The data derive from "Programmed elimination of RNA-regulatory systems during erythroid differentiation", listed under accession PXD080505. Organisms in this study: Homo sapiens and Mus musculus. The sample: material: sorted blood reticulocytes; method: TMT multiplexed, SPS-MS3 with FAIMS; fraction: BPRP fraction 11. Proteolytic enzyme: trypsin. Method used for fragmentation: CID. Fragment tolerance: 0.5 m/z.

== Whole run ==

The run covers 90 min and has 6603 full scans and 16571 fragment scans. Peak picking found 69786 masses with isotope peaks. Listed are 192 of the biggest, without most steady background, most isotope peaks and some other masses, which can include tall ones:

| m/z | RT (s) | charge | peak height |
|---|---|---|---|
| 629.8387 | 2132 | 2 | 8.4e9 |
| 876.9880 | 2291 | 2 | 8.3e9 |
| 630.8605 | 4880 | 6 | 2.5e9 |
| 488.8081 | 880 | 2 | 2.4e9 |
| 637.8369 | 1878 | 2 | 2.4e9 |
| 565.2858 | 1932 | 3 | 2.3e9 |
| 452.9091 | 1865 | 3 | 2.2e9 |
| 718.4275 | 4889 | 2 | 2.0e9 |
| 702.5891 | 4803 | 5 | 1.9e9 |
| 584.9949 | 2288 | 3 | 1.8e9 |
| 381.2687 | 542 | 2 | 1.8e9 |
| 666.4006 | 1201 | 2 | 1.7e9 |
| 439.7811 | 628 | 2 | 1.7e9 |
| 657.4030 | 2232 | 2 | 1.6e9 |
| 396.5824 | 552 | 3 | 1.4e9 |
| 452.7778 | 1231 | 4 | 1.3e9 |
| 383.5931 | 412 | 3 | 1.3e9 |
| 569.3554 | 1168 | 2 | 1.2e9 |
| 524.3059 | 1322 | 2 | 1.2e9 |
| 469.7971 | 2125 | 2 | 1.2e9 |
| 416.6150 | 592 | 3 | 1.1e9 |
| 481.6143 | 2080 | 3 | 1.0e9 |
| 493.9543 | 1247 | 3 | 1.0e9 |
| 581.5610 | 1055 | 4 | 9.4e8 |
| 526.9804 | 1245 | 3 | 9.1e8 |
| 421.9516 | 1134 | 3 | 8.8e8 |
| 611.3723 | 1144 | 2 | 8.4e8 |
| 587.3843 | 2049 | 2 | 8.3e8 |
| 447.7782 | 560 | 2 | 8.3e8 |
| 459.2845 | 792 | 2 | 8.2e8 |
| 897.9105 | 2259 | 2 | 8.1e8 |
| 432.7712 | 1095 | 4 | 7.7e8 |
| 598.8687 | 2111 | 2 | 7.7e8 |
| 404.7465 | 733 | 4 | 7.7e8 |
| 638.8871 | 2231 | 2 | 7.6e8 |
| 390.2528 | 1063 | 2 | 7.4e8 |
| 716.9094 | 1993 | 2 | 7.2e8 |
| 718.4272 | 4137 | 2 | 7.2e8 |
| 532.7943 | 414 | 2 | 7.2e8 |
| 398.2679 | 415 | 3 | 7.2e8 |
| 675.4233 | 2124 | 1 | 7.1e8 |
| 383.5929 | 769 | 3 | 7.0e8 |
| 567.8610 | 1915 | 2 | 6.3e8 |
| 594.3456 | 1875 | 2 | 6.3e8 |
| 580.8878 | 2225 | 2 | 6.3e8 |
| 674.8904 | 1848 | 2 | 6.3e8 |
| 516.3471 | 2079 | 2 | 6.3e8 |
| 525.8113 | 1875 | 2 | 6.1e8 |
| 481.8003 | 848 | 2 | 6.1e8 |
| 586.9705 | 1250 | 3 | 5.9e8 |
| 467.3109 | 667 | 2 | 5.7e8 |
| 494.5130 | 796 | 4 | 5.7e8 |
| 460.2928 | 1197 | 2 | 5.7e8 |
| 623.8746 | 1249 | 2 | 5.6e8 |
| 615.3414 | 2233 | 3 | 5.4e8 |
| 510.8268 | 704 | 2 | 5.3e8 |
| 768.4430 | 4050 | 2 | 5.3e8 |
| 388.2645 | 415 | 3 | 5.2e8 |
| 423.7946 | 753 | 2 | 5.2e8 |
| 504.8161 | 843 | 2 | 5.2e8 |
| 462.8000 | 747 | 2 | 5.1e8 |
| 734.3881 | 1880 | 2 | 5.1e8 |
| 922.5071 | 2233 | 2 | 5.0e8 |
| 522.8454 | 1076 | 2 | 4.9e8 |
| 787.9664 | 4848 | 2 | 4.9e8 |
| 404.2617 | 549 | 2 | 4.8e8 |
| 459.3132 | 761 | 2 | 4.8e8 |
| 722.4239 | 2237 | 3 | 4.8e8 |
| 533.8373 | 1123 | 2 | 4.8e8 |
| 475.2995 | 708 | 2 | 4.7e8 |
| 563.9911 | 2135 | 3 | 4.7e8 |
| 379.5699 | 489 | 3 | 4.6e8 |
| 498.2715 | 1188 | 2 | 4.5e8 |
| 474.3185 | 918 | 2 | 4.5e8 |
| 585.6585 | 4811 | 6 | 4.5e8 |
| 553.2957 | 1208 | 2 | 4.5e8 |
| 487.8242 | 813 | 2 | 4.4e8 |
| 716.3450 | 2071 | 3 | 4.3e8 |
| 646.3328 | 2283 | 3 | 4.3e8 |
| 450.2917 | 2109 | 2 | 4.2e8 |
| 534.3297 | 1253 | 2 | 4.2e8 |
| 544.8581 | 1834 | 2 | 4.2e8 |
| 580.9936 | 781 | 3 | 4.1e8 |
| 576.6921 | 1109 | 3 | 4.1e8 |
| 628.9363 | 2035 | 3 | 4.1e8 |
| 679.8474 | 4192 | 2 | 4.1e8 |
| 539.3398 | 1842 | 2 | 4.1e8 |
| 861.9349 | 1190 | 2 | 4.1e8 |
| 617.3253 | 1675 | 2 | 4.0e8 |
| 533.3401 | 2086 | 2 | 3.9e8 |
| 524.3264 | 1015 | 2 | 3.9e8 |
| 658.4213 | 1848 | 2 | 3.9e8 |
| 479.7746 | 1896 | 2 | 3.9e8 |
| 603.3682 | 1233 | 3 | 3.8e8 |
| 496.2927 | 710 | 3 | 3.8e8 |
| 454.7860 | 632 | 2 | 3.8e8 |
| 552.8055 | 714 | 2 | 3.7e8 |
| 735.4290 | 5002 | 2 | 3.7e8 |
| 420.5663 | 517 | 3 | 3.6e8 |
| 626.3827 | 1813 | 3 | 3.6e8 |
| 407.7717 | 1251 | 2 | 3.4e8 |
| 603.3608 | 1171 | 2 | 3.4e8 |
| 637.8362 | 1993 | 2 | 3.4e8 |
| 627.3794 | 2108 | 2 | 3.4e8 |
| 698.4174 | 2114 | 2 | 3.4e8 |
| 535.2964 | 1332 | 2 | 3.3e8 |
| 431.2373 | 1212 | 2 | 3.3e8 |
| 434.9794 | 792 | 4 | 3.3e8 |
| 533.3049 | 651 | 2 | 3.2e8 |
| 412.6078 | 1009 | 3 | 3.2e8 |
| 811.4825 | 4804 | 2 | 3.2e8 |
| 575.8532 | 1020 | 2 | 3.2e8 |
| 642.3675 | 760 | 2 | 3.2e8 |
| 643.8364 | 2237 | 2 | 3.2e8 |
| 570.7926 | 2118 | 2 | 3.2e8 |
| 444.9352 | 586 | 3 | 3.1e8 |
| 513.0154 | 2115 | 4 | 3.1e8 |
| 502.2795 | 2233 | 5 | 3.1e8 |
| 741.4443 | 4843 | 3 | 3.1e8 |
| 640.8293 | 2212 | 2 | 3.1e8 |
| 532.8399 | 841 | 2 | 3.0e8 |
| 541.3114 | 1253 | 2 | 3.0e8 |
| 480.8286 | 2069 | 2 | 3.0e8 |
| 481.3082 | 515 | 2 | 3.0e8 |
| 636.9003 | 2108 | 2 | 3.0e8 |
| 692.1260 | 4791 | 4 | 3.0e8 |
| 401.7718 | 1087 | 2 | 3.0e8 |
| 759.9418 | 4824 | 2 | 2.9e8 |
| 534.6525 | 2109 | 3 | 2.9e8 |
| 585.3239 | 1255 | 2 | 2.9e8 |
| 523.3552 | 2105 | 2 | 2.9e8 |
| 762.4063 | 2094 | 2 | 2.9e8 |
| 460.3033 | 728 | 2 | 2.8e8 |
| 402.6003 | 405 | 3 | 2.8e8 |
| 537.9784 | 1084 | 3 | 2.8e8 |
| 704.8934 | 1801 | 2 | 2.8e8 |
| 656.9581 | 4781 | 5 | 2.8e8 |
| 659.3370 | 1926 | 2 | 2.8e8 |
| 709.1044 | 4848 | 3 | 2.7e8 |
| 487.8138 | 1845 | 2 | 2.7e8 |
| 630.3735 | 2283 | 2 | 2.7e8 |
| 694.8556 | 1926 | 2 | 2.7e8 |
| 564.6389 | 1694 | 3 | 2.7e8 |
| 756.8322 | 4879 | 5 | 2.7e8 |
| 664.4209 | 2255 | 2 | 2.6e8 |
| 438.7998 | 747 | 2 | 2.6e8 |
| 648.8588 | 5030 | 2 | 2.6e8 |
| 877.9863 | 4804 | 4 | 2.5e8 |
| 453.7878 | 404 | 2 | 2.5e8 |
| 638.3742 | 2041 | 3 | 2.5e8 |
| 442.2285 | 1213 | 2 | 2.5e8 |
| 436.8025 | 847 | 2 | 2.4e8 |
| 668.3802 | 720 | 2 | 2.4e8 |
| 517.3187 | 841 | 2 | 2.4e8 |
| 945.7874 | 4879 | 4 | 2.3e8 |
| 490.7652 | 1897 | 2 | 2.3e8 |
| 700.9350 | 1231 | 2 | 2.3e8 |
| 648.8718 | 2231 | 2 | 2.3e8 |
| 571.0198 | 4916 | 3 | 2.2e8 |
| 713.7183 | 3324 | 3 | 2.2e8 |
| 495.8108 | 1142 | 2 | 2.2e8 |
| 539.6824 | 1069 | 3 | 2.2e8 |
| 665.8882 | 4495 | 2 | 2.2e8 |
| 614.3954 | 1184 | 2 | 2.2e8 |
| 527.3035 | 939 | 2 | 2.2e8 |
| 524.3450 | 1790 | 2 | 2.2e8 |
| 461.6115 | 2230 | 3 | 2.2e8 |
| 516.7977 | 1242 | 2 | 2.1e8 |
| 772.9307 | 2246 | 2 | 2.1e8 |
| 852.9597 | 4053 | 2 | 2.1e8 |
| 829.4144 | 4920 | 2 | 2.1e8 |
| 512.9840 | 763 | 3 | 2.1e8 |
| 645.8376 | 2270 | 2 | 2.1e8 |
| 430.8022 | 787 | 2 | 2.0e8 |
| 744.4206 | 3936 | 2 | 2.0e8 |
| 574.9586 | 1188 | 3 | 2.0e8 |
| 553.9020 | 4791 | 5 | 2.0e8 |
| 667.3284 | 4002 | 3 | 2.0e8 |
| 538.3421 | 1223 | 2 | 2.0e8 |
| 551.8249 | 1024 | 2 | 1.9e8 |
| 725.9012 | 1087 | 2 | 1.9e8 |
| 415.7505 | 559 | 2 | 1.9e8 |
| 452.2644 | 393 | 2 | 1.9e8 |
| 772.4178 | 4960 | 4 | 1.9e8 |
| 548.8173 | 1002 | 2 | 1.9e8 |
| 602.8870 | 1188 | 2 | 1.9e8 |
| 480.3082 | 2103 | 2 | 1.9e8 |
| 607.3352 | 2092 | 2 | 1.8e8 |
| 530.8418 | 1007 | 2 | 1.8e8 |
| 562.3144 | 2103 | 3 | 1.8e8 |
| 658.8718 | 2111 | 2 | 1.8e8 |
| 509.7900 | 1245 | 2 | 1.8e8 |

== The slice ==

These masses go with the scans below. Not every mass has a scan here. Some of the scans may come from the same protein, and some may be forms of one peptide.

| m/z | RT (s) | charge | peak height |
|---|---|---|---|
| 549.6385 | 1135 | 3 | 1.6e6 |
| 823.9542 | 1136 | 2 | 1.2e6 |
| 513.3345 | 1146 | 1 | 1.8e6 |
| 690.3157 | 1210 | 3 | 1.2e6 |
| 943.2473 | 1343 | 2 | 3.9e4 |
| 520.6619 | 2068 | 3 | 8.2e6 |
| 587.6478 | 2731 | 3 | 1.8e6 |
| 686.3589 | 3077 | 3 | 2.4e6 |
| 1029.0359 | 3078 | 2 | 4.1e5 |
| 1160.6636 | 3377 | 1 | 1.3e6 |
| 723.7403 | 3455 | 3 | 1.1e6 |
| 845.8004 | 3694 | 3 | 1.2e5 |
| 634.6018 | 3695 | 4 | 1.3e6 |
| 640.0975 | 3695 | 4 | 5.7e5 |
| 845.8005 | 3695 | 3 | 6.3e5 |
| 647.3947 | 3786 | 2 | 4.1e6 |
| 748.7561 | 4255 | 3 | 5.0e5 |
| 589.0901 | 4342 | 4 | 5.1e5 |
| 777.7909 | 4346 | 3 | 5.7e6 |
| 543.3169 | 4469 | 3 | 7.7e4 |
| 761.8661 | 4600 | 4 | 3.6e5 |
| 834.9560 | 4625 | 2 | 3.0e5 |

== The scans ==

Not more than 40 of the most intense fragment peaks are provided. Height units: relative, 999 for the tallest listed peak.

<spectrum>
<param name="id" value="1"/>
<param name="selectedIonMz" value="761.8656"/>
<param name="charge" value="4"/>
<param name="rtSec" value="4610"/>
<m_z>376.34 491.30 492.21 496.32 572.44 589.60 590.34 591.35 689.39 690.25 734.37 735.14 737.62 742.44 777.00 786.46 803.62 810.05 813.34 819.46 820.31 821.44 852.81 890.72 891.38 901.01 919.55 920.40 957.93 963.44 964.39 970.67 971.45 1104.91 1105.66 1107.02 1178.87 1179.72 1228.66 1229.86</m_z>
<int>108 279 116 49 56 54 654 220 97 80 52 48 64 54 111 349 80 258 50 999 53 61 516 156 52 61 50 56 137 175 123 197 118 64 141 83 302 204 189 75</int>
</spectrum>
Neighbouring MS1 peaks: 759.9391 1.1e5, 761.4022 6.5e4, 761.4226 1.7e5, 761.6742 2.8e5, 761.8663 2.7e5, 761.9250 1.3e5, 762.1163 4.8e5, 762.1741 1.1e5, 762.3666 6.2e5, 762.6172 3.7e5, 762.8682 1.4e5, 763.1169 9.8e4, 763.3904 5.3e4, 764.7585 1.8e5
Plausible peptides: none found

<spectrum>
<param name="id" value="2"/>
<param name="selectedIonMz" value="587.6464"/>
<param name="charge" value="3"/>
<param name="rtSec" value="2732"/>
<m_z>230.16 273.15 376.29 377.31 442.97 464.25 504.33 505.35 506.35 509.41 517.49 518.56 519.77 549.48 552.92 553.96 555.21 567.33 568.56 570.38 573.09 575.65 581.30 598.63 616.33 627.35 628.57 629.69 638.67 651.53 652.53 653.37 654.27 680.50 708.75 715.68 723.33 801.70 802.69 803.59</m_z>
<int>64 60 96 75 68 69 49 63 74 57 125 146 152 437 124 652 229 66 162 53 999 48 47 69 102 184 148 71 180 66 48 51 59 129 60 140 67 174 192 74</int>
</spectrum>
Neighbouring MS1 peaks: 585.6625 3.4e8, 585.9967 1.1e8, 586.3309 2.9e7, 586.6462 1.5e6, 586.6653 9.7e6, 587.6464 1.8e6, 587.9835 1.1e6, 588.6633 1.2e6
Plausible peptides: unassigned

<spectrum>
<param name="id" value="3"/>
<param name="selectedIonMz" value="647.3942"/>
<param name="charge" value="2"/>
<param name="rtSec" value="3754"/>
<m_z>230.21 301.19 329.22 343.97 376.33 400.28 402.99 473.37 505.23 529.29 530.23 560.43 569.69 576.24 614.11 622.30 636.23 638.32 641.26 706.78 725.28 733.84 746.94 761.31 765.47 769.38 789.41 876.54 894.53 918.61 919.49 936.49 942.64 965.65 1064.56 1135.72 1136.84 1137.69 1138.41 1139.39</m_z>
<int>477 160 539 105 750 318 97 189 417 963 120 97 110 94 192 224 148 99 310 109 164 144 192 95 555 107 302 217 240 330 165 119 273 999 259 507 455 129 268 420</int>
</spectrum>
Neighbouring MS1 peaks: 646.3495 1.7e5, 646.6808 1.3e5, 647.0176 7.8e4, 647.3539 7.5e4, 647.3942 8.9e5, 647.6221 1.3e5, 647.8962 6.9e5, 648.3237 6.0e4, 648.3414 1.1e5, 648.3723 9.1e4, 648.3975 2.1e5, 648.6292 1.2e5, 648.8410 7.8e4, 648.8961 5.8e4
Plausible peptides:
- (tmt)-VAELFEK(tmt), 98%
Peak identities: a(1) (301.19), b(1) (329.22), y(1) (376.33), b(2) (400.28), y(2) (505.23), b(3) (529.29), b(3) 13C (530.23), precursor-H2O++ (638.32), y(4) (765.47), b(5) (789.41), y(5)-H2O (876.54), y(5) (894.53), b(6) (918.61), b(6) 13C (919.49), y(6) (965.65)

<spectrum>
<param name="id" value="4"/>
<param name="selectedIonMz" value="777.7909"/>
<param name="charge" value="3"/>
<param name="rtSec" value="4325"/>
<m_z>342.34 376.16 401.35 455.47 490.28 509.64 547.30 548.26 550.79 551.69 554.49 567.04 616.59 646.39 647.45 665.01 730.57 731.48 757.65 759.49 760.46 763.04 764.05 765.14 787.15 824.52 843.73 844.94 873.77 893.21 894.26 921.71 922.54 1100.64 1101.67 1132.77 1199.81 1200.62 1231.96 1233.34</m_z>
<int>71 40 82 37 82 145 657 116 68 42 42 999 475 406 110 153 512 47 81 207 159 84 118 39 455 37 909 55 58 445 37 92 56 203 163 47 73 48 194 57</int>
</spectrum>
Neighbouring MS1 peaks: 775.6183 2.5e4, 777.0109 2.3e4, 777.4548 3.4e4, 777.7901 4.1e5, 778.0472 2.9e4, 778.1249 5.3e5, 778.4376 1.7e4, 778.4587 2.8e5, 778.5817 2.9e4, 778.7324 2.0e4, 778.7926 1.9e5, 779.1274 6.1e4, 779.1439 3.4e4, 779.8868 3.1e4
Plausible peptides:
- (tmt)-VK(tmt)DTDDVPMILVGNK(tmt), 99%
Peak identities: y(1) (376.16), b(3)++ (401.35), y(2) (490.28), b(5)++ (509.64), y(3) (547.30), y(3) 13C (548.26), y(8)++ (550.79), b(6)++ (567.04), b(7)++ (616.59), y(4) (646.39), y(4) 13C (647.45), b(8)++ (665.01), b(9)++ (730.57), y(5) (759.49), b(10)++ (787.15), b(11)++ (843.73), b(12)++ (893.21), b(13)++ (921.71), y(8) (1100.64), y(8) 13C (1101.67), b(6) (1132.77), y(9) (1199.81), y(9) 13C (1200.62)

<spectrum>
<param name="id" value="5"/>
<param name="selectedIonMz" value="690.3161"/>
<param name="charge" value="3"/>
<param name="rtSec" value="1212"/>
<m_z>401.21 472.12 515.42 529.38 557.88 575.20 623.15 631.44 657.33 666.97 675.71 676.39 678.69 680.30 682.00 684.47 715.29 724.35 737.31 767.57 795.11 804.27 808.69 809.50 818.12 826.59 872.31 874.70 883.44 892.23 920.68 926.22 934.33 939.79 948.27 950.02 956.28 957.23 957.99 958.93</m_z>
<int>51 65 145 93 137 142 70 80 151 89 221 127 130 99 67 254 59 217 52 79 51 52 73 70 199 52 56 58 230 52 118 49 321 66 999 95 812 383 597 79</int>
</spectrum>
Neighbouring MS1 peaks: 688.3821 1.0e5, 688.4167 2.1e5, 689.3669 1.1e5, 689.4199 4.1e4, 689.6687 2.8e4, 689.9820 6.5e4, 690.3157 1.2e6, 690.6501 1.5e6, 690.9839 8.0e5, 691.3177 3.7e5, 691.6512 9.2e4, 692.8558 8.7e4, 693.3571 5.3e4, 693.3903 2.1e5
Plausible peptides: no reliable match

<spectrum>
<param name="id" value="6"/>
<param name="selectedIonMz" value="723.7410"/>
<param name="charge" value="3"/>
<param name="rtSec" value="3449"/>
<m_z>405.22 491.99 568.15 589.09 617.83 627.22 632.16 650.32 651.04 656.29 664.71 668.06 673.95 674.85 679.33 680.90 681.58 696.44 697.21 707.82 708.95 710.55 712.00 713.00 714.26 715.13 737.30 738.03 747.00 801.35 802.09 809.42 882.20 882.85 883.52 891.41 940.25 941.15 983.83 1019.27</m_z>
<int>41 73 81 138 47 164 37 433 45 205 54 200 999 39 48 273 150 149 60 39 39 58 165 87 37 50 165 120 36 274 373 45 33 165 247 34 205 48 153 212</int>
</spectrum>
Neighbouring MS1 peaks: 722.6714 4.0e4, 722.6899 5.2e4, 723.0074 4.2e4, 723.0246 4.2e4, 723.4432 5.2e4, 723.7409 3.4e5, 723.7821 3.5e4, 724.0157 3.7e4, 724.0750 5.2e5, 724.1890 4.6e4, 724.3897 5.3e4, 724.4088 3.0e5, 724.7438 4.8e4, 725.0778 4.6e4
Plausible peptides:
- (tmt)-K(tmt)LFASQQVLQYNSAN, 99%
Peak identities: y(4) (405.22), y(5) (568.15), y(6)-NH3 (679.33), b(8)++ (680.90), y(6) (696.44), b(9)++ (737.30), b(10)++ (801.35), y(7) (809.42), b(11)++ (883.52), y(8)-NH3 (891.41), b(12)++ (940.25), b(13)++ (983.83), b(14)++ (1019.27)

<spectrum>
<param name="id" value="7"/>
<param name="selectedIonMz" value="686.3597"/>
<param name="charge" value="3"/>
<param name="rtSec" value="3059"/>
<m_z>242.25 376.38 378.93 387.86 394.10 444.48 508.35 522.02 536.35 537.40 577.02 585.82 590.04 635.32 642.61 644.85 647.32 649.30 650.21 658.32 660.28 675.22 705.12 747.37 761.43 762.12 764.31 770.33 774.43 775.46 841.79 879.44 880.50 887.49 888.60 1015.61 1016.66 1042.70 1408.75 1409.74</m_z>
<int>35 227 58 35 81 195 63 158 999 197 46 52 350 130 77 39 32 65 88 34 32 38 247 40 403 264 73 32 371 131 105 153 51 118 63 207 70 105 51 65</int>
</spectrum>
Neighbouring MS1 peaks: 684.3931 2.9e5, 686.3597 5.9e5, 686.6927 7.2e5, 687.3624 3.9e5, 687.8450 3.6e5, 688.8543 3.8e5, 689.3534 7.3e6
Plausible peptides:
- (tmt)-AGDTTVLQYDDIC(cam)K(tmt), 99%
Peak identities: y(1) (376.38), b(6)++ (387.86), b(7)++ (444.48), b(8)++ (508.35), y(6)++ (522.02), y(2) (536.35), y(2) 13C (537.40), y(7)-H2O++ (577.02), y(7)++ (585.82), b(9)++ (590.04), y(8)++ (642.61), y(3) (649.30), b(5)-NH3 (658.32), b(5) (675.22), b(11)++ (705.12), y(4)-NH3 (747.37), b(12)++ (761.43), y(4) (764.31), b(6) (774.43), b(6) 13C (775.46), y(5) (879.44), y(5) 13C (880.50), b(7) (887.49), b(7) 13C (888.60), b(8) (1015.61), b(8) 13C (1016.66), y(6) (1042.70), b(11) (1408.75)

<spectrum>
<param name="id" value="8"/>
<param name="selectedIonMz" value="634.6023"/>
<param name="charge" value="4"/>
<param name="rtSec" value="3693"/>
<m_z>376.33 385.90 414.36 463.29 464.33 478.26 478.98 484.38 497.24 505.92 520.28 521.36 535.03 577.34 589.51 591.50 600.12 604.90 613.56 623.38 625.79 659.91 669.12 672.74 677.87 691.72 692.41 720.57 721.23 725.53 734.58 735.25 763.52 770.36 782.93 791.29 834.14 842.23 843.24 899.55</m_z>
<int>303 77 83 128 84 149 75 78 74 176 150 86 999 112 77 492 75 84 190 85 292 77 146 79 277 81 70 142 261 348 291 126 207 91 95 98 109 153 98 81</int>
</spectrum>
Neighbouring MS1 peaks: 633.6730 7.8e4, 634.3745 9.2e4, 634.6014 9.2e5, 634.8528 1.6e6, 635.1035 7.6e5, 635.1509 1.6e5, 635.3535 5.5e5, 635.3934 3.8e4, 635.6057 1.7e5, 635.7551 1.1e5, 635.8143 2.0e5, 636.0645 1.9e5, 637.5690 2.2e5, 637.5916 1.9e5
Plausible peptides:
- (tmt)-VVTLQGQIIEQSGTMSGGGSK(tmt), 99%
Peak identities: y(1) (376.33), b(5)++ (385.90), y(2) (463.29), y(9)++ (505.92), y(3) (520.28), b(8)++ (535.03), y(4) (577.34), b(9)++ (591.50), y(11)++ (613.56), y(12)++ (677.87), y(6) (721.23), y(13)-H2O++ (725.53), y(13)++ (734.58), b(12)++ (763.52), b(5) (770.36)

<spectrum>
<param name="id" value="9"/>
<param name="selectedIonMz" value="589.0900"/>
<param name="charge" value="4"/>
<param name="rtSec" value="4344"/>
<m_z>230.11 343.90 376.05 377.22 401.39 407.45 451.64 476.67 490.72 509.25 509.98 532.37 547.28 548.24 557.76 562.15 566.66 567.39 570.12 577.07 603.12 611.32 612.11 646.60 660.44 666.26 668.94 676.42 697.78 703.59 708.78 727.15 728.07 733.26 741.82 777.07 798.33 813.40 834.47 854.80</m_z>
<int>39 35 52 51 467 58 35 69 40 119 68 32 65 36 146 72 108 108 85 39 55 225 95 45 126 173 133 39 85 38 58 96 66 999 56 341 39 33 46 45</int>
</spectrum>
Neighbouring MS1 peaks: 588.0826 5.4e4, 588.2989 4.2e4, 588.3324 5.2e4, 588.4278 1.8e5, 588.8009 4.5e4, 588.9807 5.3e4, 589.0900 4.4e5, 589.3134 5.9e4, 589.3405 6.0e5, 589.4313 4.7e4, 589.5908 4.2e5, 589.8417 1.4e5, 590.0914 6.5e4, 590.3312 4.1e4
Plausible peptides: none found

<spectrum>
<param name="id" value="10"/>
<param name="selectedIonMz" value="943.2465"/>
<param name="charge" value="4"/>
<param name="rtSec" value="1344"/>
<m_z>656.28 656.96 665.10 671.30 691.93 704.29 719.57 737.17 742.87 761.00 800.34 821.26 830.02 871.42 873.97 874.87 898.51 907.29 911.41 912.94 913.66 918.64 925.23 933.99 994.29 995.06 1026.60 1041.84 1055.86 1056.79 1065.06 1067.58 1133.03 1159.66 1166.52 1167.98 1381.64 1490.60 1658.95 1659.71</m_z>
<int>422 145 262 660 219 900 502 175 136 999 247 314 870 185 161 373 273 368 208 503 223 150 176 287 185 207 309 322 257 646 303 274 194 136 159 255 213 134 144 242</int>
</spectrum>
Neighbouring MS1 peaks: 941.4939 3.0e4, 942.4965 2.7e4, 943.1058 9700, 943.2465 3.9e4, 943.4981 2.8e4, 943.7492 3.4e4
Plausible peptides:
- (tmt)-K(tmt)ESGTGDK(tmt)PEASHVPAEGATVENVDQATTR selected as M+1, 30%
Peak identities: y(16)++ (830.02), b(21)+++ (912.94), y(14) or b(23)++ (1490.60), y(16) (1658.95)

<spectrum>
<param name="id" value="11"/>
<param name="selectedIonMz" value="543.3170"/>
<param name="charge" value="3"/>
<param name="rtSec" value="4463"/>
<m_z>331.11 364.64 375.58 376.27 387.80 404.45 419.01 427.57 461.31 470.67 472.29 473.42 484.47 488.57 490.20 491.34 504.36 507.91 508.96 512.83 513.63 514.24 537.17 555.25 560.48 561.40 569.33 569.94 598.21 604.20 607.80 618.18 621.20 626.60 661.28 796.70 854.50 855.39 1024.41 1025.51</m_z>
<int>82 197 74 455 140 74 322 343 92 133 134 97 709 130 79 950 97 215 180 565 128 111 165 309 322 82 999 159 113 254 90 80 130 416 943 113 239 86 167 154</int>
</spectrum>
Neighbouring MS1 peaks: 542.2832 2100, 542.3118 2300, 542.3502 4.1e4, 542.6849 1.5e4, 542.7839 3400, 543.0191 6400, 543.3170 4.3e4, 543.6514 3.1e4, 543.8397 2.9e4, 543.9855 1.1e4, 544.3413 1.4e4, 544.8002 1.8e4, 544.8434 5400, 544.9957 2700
Plausible peptides:
- HNIGIATFIGLDK(tmt), 99%
Peak identities: y(4)++ (331.11), y(1) (376.27), y(5)++ (387.80), b(8)++ (427.57), y(6)++ (461.31), b(9)++ (484.47), y(2) (491.34), b(10)++ (512.83), b(11)-H2O++ (560.48), b(11)++ (569.33), y(3) or y(9)++ (604.20), b(12)++ (626.60), y(4) (661.28), b(8) (854.50), b(8) 13C (855.39), b(10) (1024.41)

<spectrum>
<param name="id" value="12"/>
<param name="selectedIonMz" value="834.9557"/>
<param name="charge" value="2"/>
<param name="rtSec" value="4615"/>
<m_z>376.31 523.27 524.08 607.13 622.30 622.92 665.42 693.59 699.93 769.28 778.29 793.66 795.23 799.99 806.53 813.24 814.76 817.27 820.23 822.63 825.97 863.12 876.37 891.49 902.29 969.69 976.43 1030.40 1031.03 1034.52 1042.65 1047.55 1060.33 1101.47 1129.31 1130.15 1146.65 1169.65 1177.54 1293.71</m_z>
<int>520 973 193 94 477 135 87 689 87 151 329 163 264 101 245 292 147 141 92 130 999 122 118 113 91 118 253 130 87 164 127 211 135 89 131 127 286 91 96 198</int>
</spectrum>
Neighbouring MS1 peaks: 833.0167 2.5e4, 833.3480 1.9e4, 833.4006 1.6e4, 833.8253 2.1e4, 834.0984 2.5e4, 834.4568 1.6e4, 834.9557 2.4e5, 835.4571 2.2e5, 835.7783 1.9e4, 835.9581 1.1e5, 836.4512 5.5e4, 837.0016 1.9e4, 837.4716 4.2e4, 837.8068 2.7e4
Plausible peptides:
- QELEAEYLAVFK(tmt), 99%
Peak identities: y(1) (376.31), y(2) (523.27), y(2) 13C (524.08), y(3) (622.30), y(4) (693.59), y(5) (806.53), precursor-H2O++ (825.97), y(6) (969.69), b(8) (976.43), b(9) (1047.55), b(10) (1146.65), y(8) (1169.65), b(11) (1293.71)

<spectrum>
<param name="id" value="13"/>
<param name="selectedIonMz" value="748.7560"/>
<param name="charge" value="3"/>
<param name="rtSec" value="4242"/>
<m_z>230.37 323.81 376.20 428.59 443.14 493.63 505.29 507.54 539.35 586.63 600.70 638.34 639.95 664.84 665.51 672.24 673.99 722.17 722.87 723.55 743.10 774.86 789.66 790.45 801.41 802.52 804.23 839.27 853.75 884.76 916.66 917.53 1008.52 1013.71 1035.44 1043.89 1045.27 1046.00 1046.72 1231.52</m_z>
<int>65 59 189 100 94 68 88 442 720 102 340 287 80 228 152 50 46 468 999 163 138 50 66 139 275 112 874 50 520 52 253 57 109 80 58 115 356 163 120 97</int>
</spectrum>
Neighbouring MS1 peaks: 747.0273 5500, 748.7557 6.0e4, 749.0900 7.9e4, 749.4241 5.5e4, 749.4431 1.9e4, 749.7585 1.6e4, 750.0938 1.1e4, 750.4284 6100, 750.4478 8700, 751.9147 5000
Plausible peptides:
- (tmt)-K(tmt)SPLEWEDYVYK(tmt), 99%
Peak identities: y(1) (376.20), b(4)++ (443.14), b(5)++ (507.54), y(2) (539.35), b(6)++ (600.70), y(3) (638.34), b(7)++ (664.84), b(8)++ (722.87), precursor-H2O+++ (743.10), y(4) (801.41), y(4) 13C (802.52), b(9)++ (804.23), b(10)++ (853.75), b(4) (884.76), y(5) (916.66), y(5) 13C (917.53), b(5) (1013.71), y(6) (1045.27), y(7) (1231.52)

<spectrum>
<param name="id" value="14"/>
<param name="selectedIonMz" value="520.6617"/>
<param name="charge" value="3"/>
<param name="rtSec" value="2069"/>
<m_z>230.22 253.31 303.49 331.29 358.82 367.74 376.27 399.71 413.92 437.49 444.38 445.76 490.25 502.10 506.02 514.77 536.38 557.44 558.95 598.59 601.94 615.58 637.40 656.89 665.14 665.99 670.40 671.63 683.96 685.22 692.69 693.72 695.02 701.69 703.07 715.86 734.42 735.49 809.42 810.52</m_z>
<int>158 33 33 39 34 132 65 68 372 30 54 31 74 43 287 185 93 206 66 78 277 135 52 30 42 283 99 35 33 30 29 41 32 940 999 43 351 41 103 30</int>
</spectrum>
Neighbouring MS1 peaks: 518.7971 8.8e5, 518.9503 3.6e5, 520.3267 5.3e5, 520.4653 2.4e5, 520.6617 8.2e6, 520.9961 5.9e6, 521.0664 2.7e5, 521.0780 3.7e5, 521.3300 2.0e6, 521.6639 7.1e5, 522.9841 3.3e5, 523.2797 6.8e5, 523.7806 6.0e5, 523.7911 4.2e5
Plausible peptides:
- (tmt)-TILLRPTC(cam)K(tmt), 99%
Peak identities: b(1) (331.29), y(4)++ (367.74), y(1) (376.27), b(5)++ (413.92), b(2) (444.38), y(5)++ (445.76), precursor-H2O+++ (514.77), y(2) (536.38), b(3) (557.44), y(7)++ (558.95), y(8)++ (615.58), y(3) (637.40), b(4) (670.40), y(4) (734.42), y(4) 13C (735.49)

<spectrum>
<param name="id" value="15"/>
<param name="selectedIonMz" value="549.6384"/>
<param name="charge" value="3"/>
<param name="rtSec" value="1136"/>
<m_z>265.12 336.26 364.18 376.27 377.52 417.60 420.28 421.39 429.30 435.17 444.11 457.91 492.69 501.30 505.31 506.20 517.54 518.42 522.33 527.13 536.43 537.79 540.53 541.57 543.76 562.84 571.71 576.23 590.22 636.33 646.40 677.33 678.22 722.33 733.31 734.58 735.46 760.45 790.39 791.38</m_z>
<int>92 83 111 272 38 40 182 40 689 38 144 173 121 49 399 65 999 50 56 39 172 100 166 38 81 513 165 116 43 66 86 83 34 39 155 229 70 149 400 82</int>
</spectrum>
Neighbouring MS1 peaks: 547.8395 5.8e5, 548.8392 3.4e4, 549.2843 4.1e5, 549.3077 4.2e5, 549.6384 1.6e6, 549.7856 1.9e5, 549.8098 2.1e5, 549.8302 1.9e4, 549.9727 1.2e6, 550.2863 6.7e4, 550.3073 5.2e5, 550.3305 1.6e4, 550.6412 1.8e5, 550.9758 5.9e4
Plausible peptides:
- (tmt)-SESLSGPPSAEK(tmt), 99%
Peak identities: y(1) (376.27), y(6)-H2O++ (420.28), y(6)++ (429.30), b(7)++ (444.11), y(7)++ (457.91), y(8)++ (501.30), y(2) (505.31), y(2) 13C (506.20), b(9)++ (536.43), precursor-H2O+++ (543.76), b(10)-H2O++ (562.84), b(10)++ (571.71), y(3) (576.23), b(11)++ (636.33), b(4) (646.40), b(5) (733.31), y(5) (760.45), b(6) (790.39), b(6) 13C (791.38)

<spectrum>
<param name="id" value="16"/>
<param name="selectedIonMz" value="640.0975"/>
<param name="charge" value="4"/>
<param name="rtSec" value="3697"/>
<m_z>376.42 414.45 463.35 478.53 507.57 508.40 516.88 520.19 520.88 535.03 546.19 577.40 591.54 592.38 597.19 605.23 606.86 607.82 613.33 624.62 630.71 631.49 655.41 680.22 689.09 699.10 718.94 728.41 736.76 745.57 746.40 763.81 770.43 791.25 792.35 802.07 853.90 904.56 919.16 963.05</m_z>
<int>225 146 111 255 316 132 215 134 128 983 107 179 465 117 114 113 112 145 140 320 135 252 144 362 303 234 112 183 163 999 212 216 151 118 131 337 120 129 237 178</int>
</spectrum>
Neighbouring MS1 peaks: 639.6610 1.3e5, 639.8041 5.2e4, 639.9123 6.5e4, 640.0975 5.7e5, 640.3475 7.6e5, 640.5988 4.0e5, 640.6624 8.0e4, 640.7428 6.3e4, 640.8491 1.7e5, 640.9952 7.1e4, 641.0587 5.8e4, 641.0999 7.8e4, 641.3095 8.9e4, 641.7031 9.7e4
Plausible peptides:
- (tmt)-VVTLQGQIIEQSGTMSGGGSK(tmt) with a sodium ion in place of a proton (+21.982 Da) (unlocalised), 40%
Peak identities: y(1) (376.42), y(2) (463.35), y(3) (520.19), b(8)++ (535.03), y(4) (577.40), b(9)++ (591.54), y(11)++ (613.33), y(12)++ (689.09), y(13)++ (745.57), b(5) (770.43), y(14)++ (802.07), b(14)++ (853.90), b(15)++ (919.16)

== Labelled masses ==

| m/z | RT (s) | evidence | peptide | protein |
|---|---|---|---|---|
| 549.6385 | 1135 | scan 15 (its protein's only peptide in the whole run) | (tmt)-SESLSGPPSAEK(tmt) | Ap4e1 (rests on one peptide) |
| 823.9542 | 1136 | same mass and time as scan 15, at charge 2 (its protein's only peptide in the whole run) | (tmt)-SESLSGPPSAEK(tmt) | Ap4e1 (rests on one peptide) |
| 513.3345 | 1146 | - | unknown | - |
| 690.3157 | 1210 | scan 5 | unknown | - |
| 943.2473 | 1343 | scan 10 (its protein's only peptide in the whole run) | (tmt)-K(tmt)ESGTGDK(tmt)PEASHVPAEGATVENVDQATTR selected as M+1 (only a guess) | Ap4e1, if the peptide is right (rests on one peptide) |
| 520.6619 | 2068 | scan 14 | (tmt)-TILLRPTC(cam)K(tmt) | Metap2 |
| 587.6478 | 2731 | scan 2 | unknown | - |
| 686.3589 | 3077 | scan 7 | (tmt)-AGDTTVLQYDDIC(cam)K(tmt) | Metap2 |
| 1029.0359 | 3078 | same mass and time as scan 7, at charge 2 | (tmt)-AGDTTVLQYDDIC(cam)K(tmt) | Metap2 |
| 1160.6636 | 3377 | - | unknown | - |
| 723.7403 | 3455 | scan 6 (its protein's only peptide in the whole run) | (tmt)-K(tmt)LFASQQVLQYNSAN | Tk1 (rests on one peptide) |
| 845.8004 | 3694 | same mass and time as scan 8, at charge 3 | (tmt)-VVTLQGQIIEQSGTMSGGGSK(tmt) | Smc4 |
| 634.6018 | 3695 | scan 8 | (tmt)-VVTLQGQIIEQSGTMSGGGSK(tmt) | Smc4 |
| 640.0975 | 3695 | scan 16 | (tmt)-VVTLQGQIIEQSGTMSGGGSK(tmt) and a sodium ion in place of a proton (+21.982 Da), position not fixed by the fragments (only a guess) | Smc4, if the peptide is right |
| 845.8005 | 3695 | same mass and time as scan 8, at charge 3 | (tmt)-VVTLQGQIIEQSGTMSGGGSK(tmt) | Smc4 |
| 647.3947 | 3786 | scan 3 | (tmt)-VAELFEK(tmt) | Snx5 |
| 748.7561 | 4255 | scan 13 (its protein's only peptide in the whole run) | (tmt)-K(tmt)SPLEWEDYVYK(tmt) | Gemin6 (rests on one peptide) |
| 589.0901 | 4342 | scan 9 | unknown | - |
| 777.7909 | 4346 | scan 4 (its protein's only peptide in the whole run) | (tmt)-VK(tmt)DTDDVPMILVGNK(tmt) | Rap1b (or a close relative) (rests on one peptide) |
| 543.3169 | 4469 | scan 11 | HNIGIATFIGLDK(tmt) | Smc4 |
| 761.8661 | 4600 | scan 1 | unknown | - |
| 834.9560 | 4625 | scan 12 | QELEAEYLAVFK(tmt) | Snx5 |

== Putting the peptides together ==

- Scans 3 and 12: 2 peptides of Sorting nexin-5 (Snx5, Q9D8U8). These scans cover residues 126-137 and 269-275 of its 404 residues.
- Scans 7 and 14: 2 peptides of Methionine aminopeptidase 2 (Metap2, O08663). These scans cover residues 236-249 and 461-469 of its 478 residues.
- Scans 8 and 11: 2 peptides of Structural maintenance of chromosomes protein 4 (Smc4, Q8CG47). These scans cover residues 659-671 and 735-755 of its 1286 residues. Scan 16 may belong here too.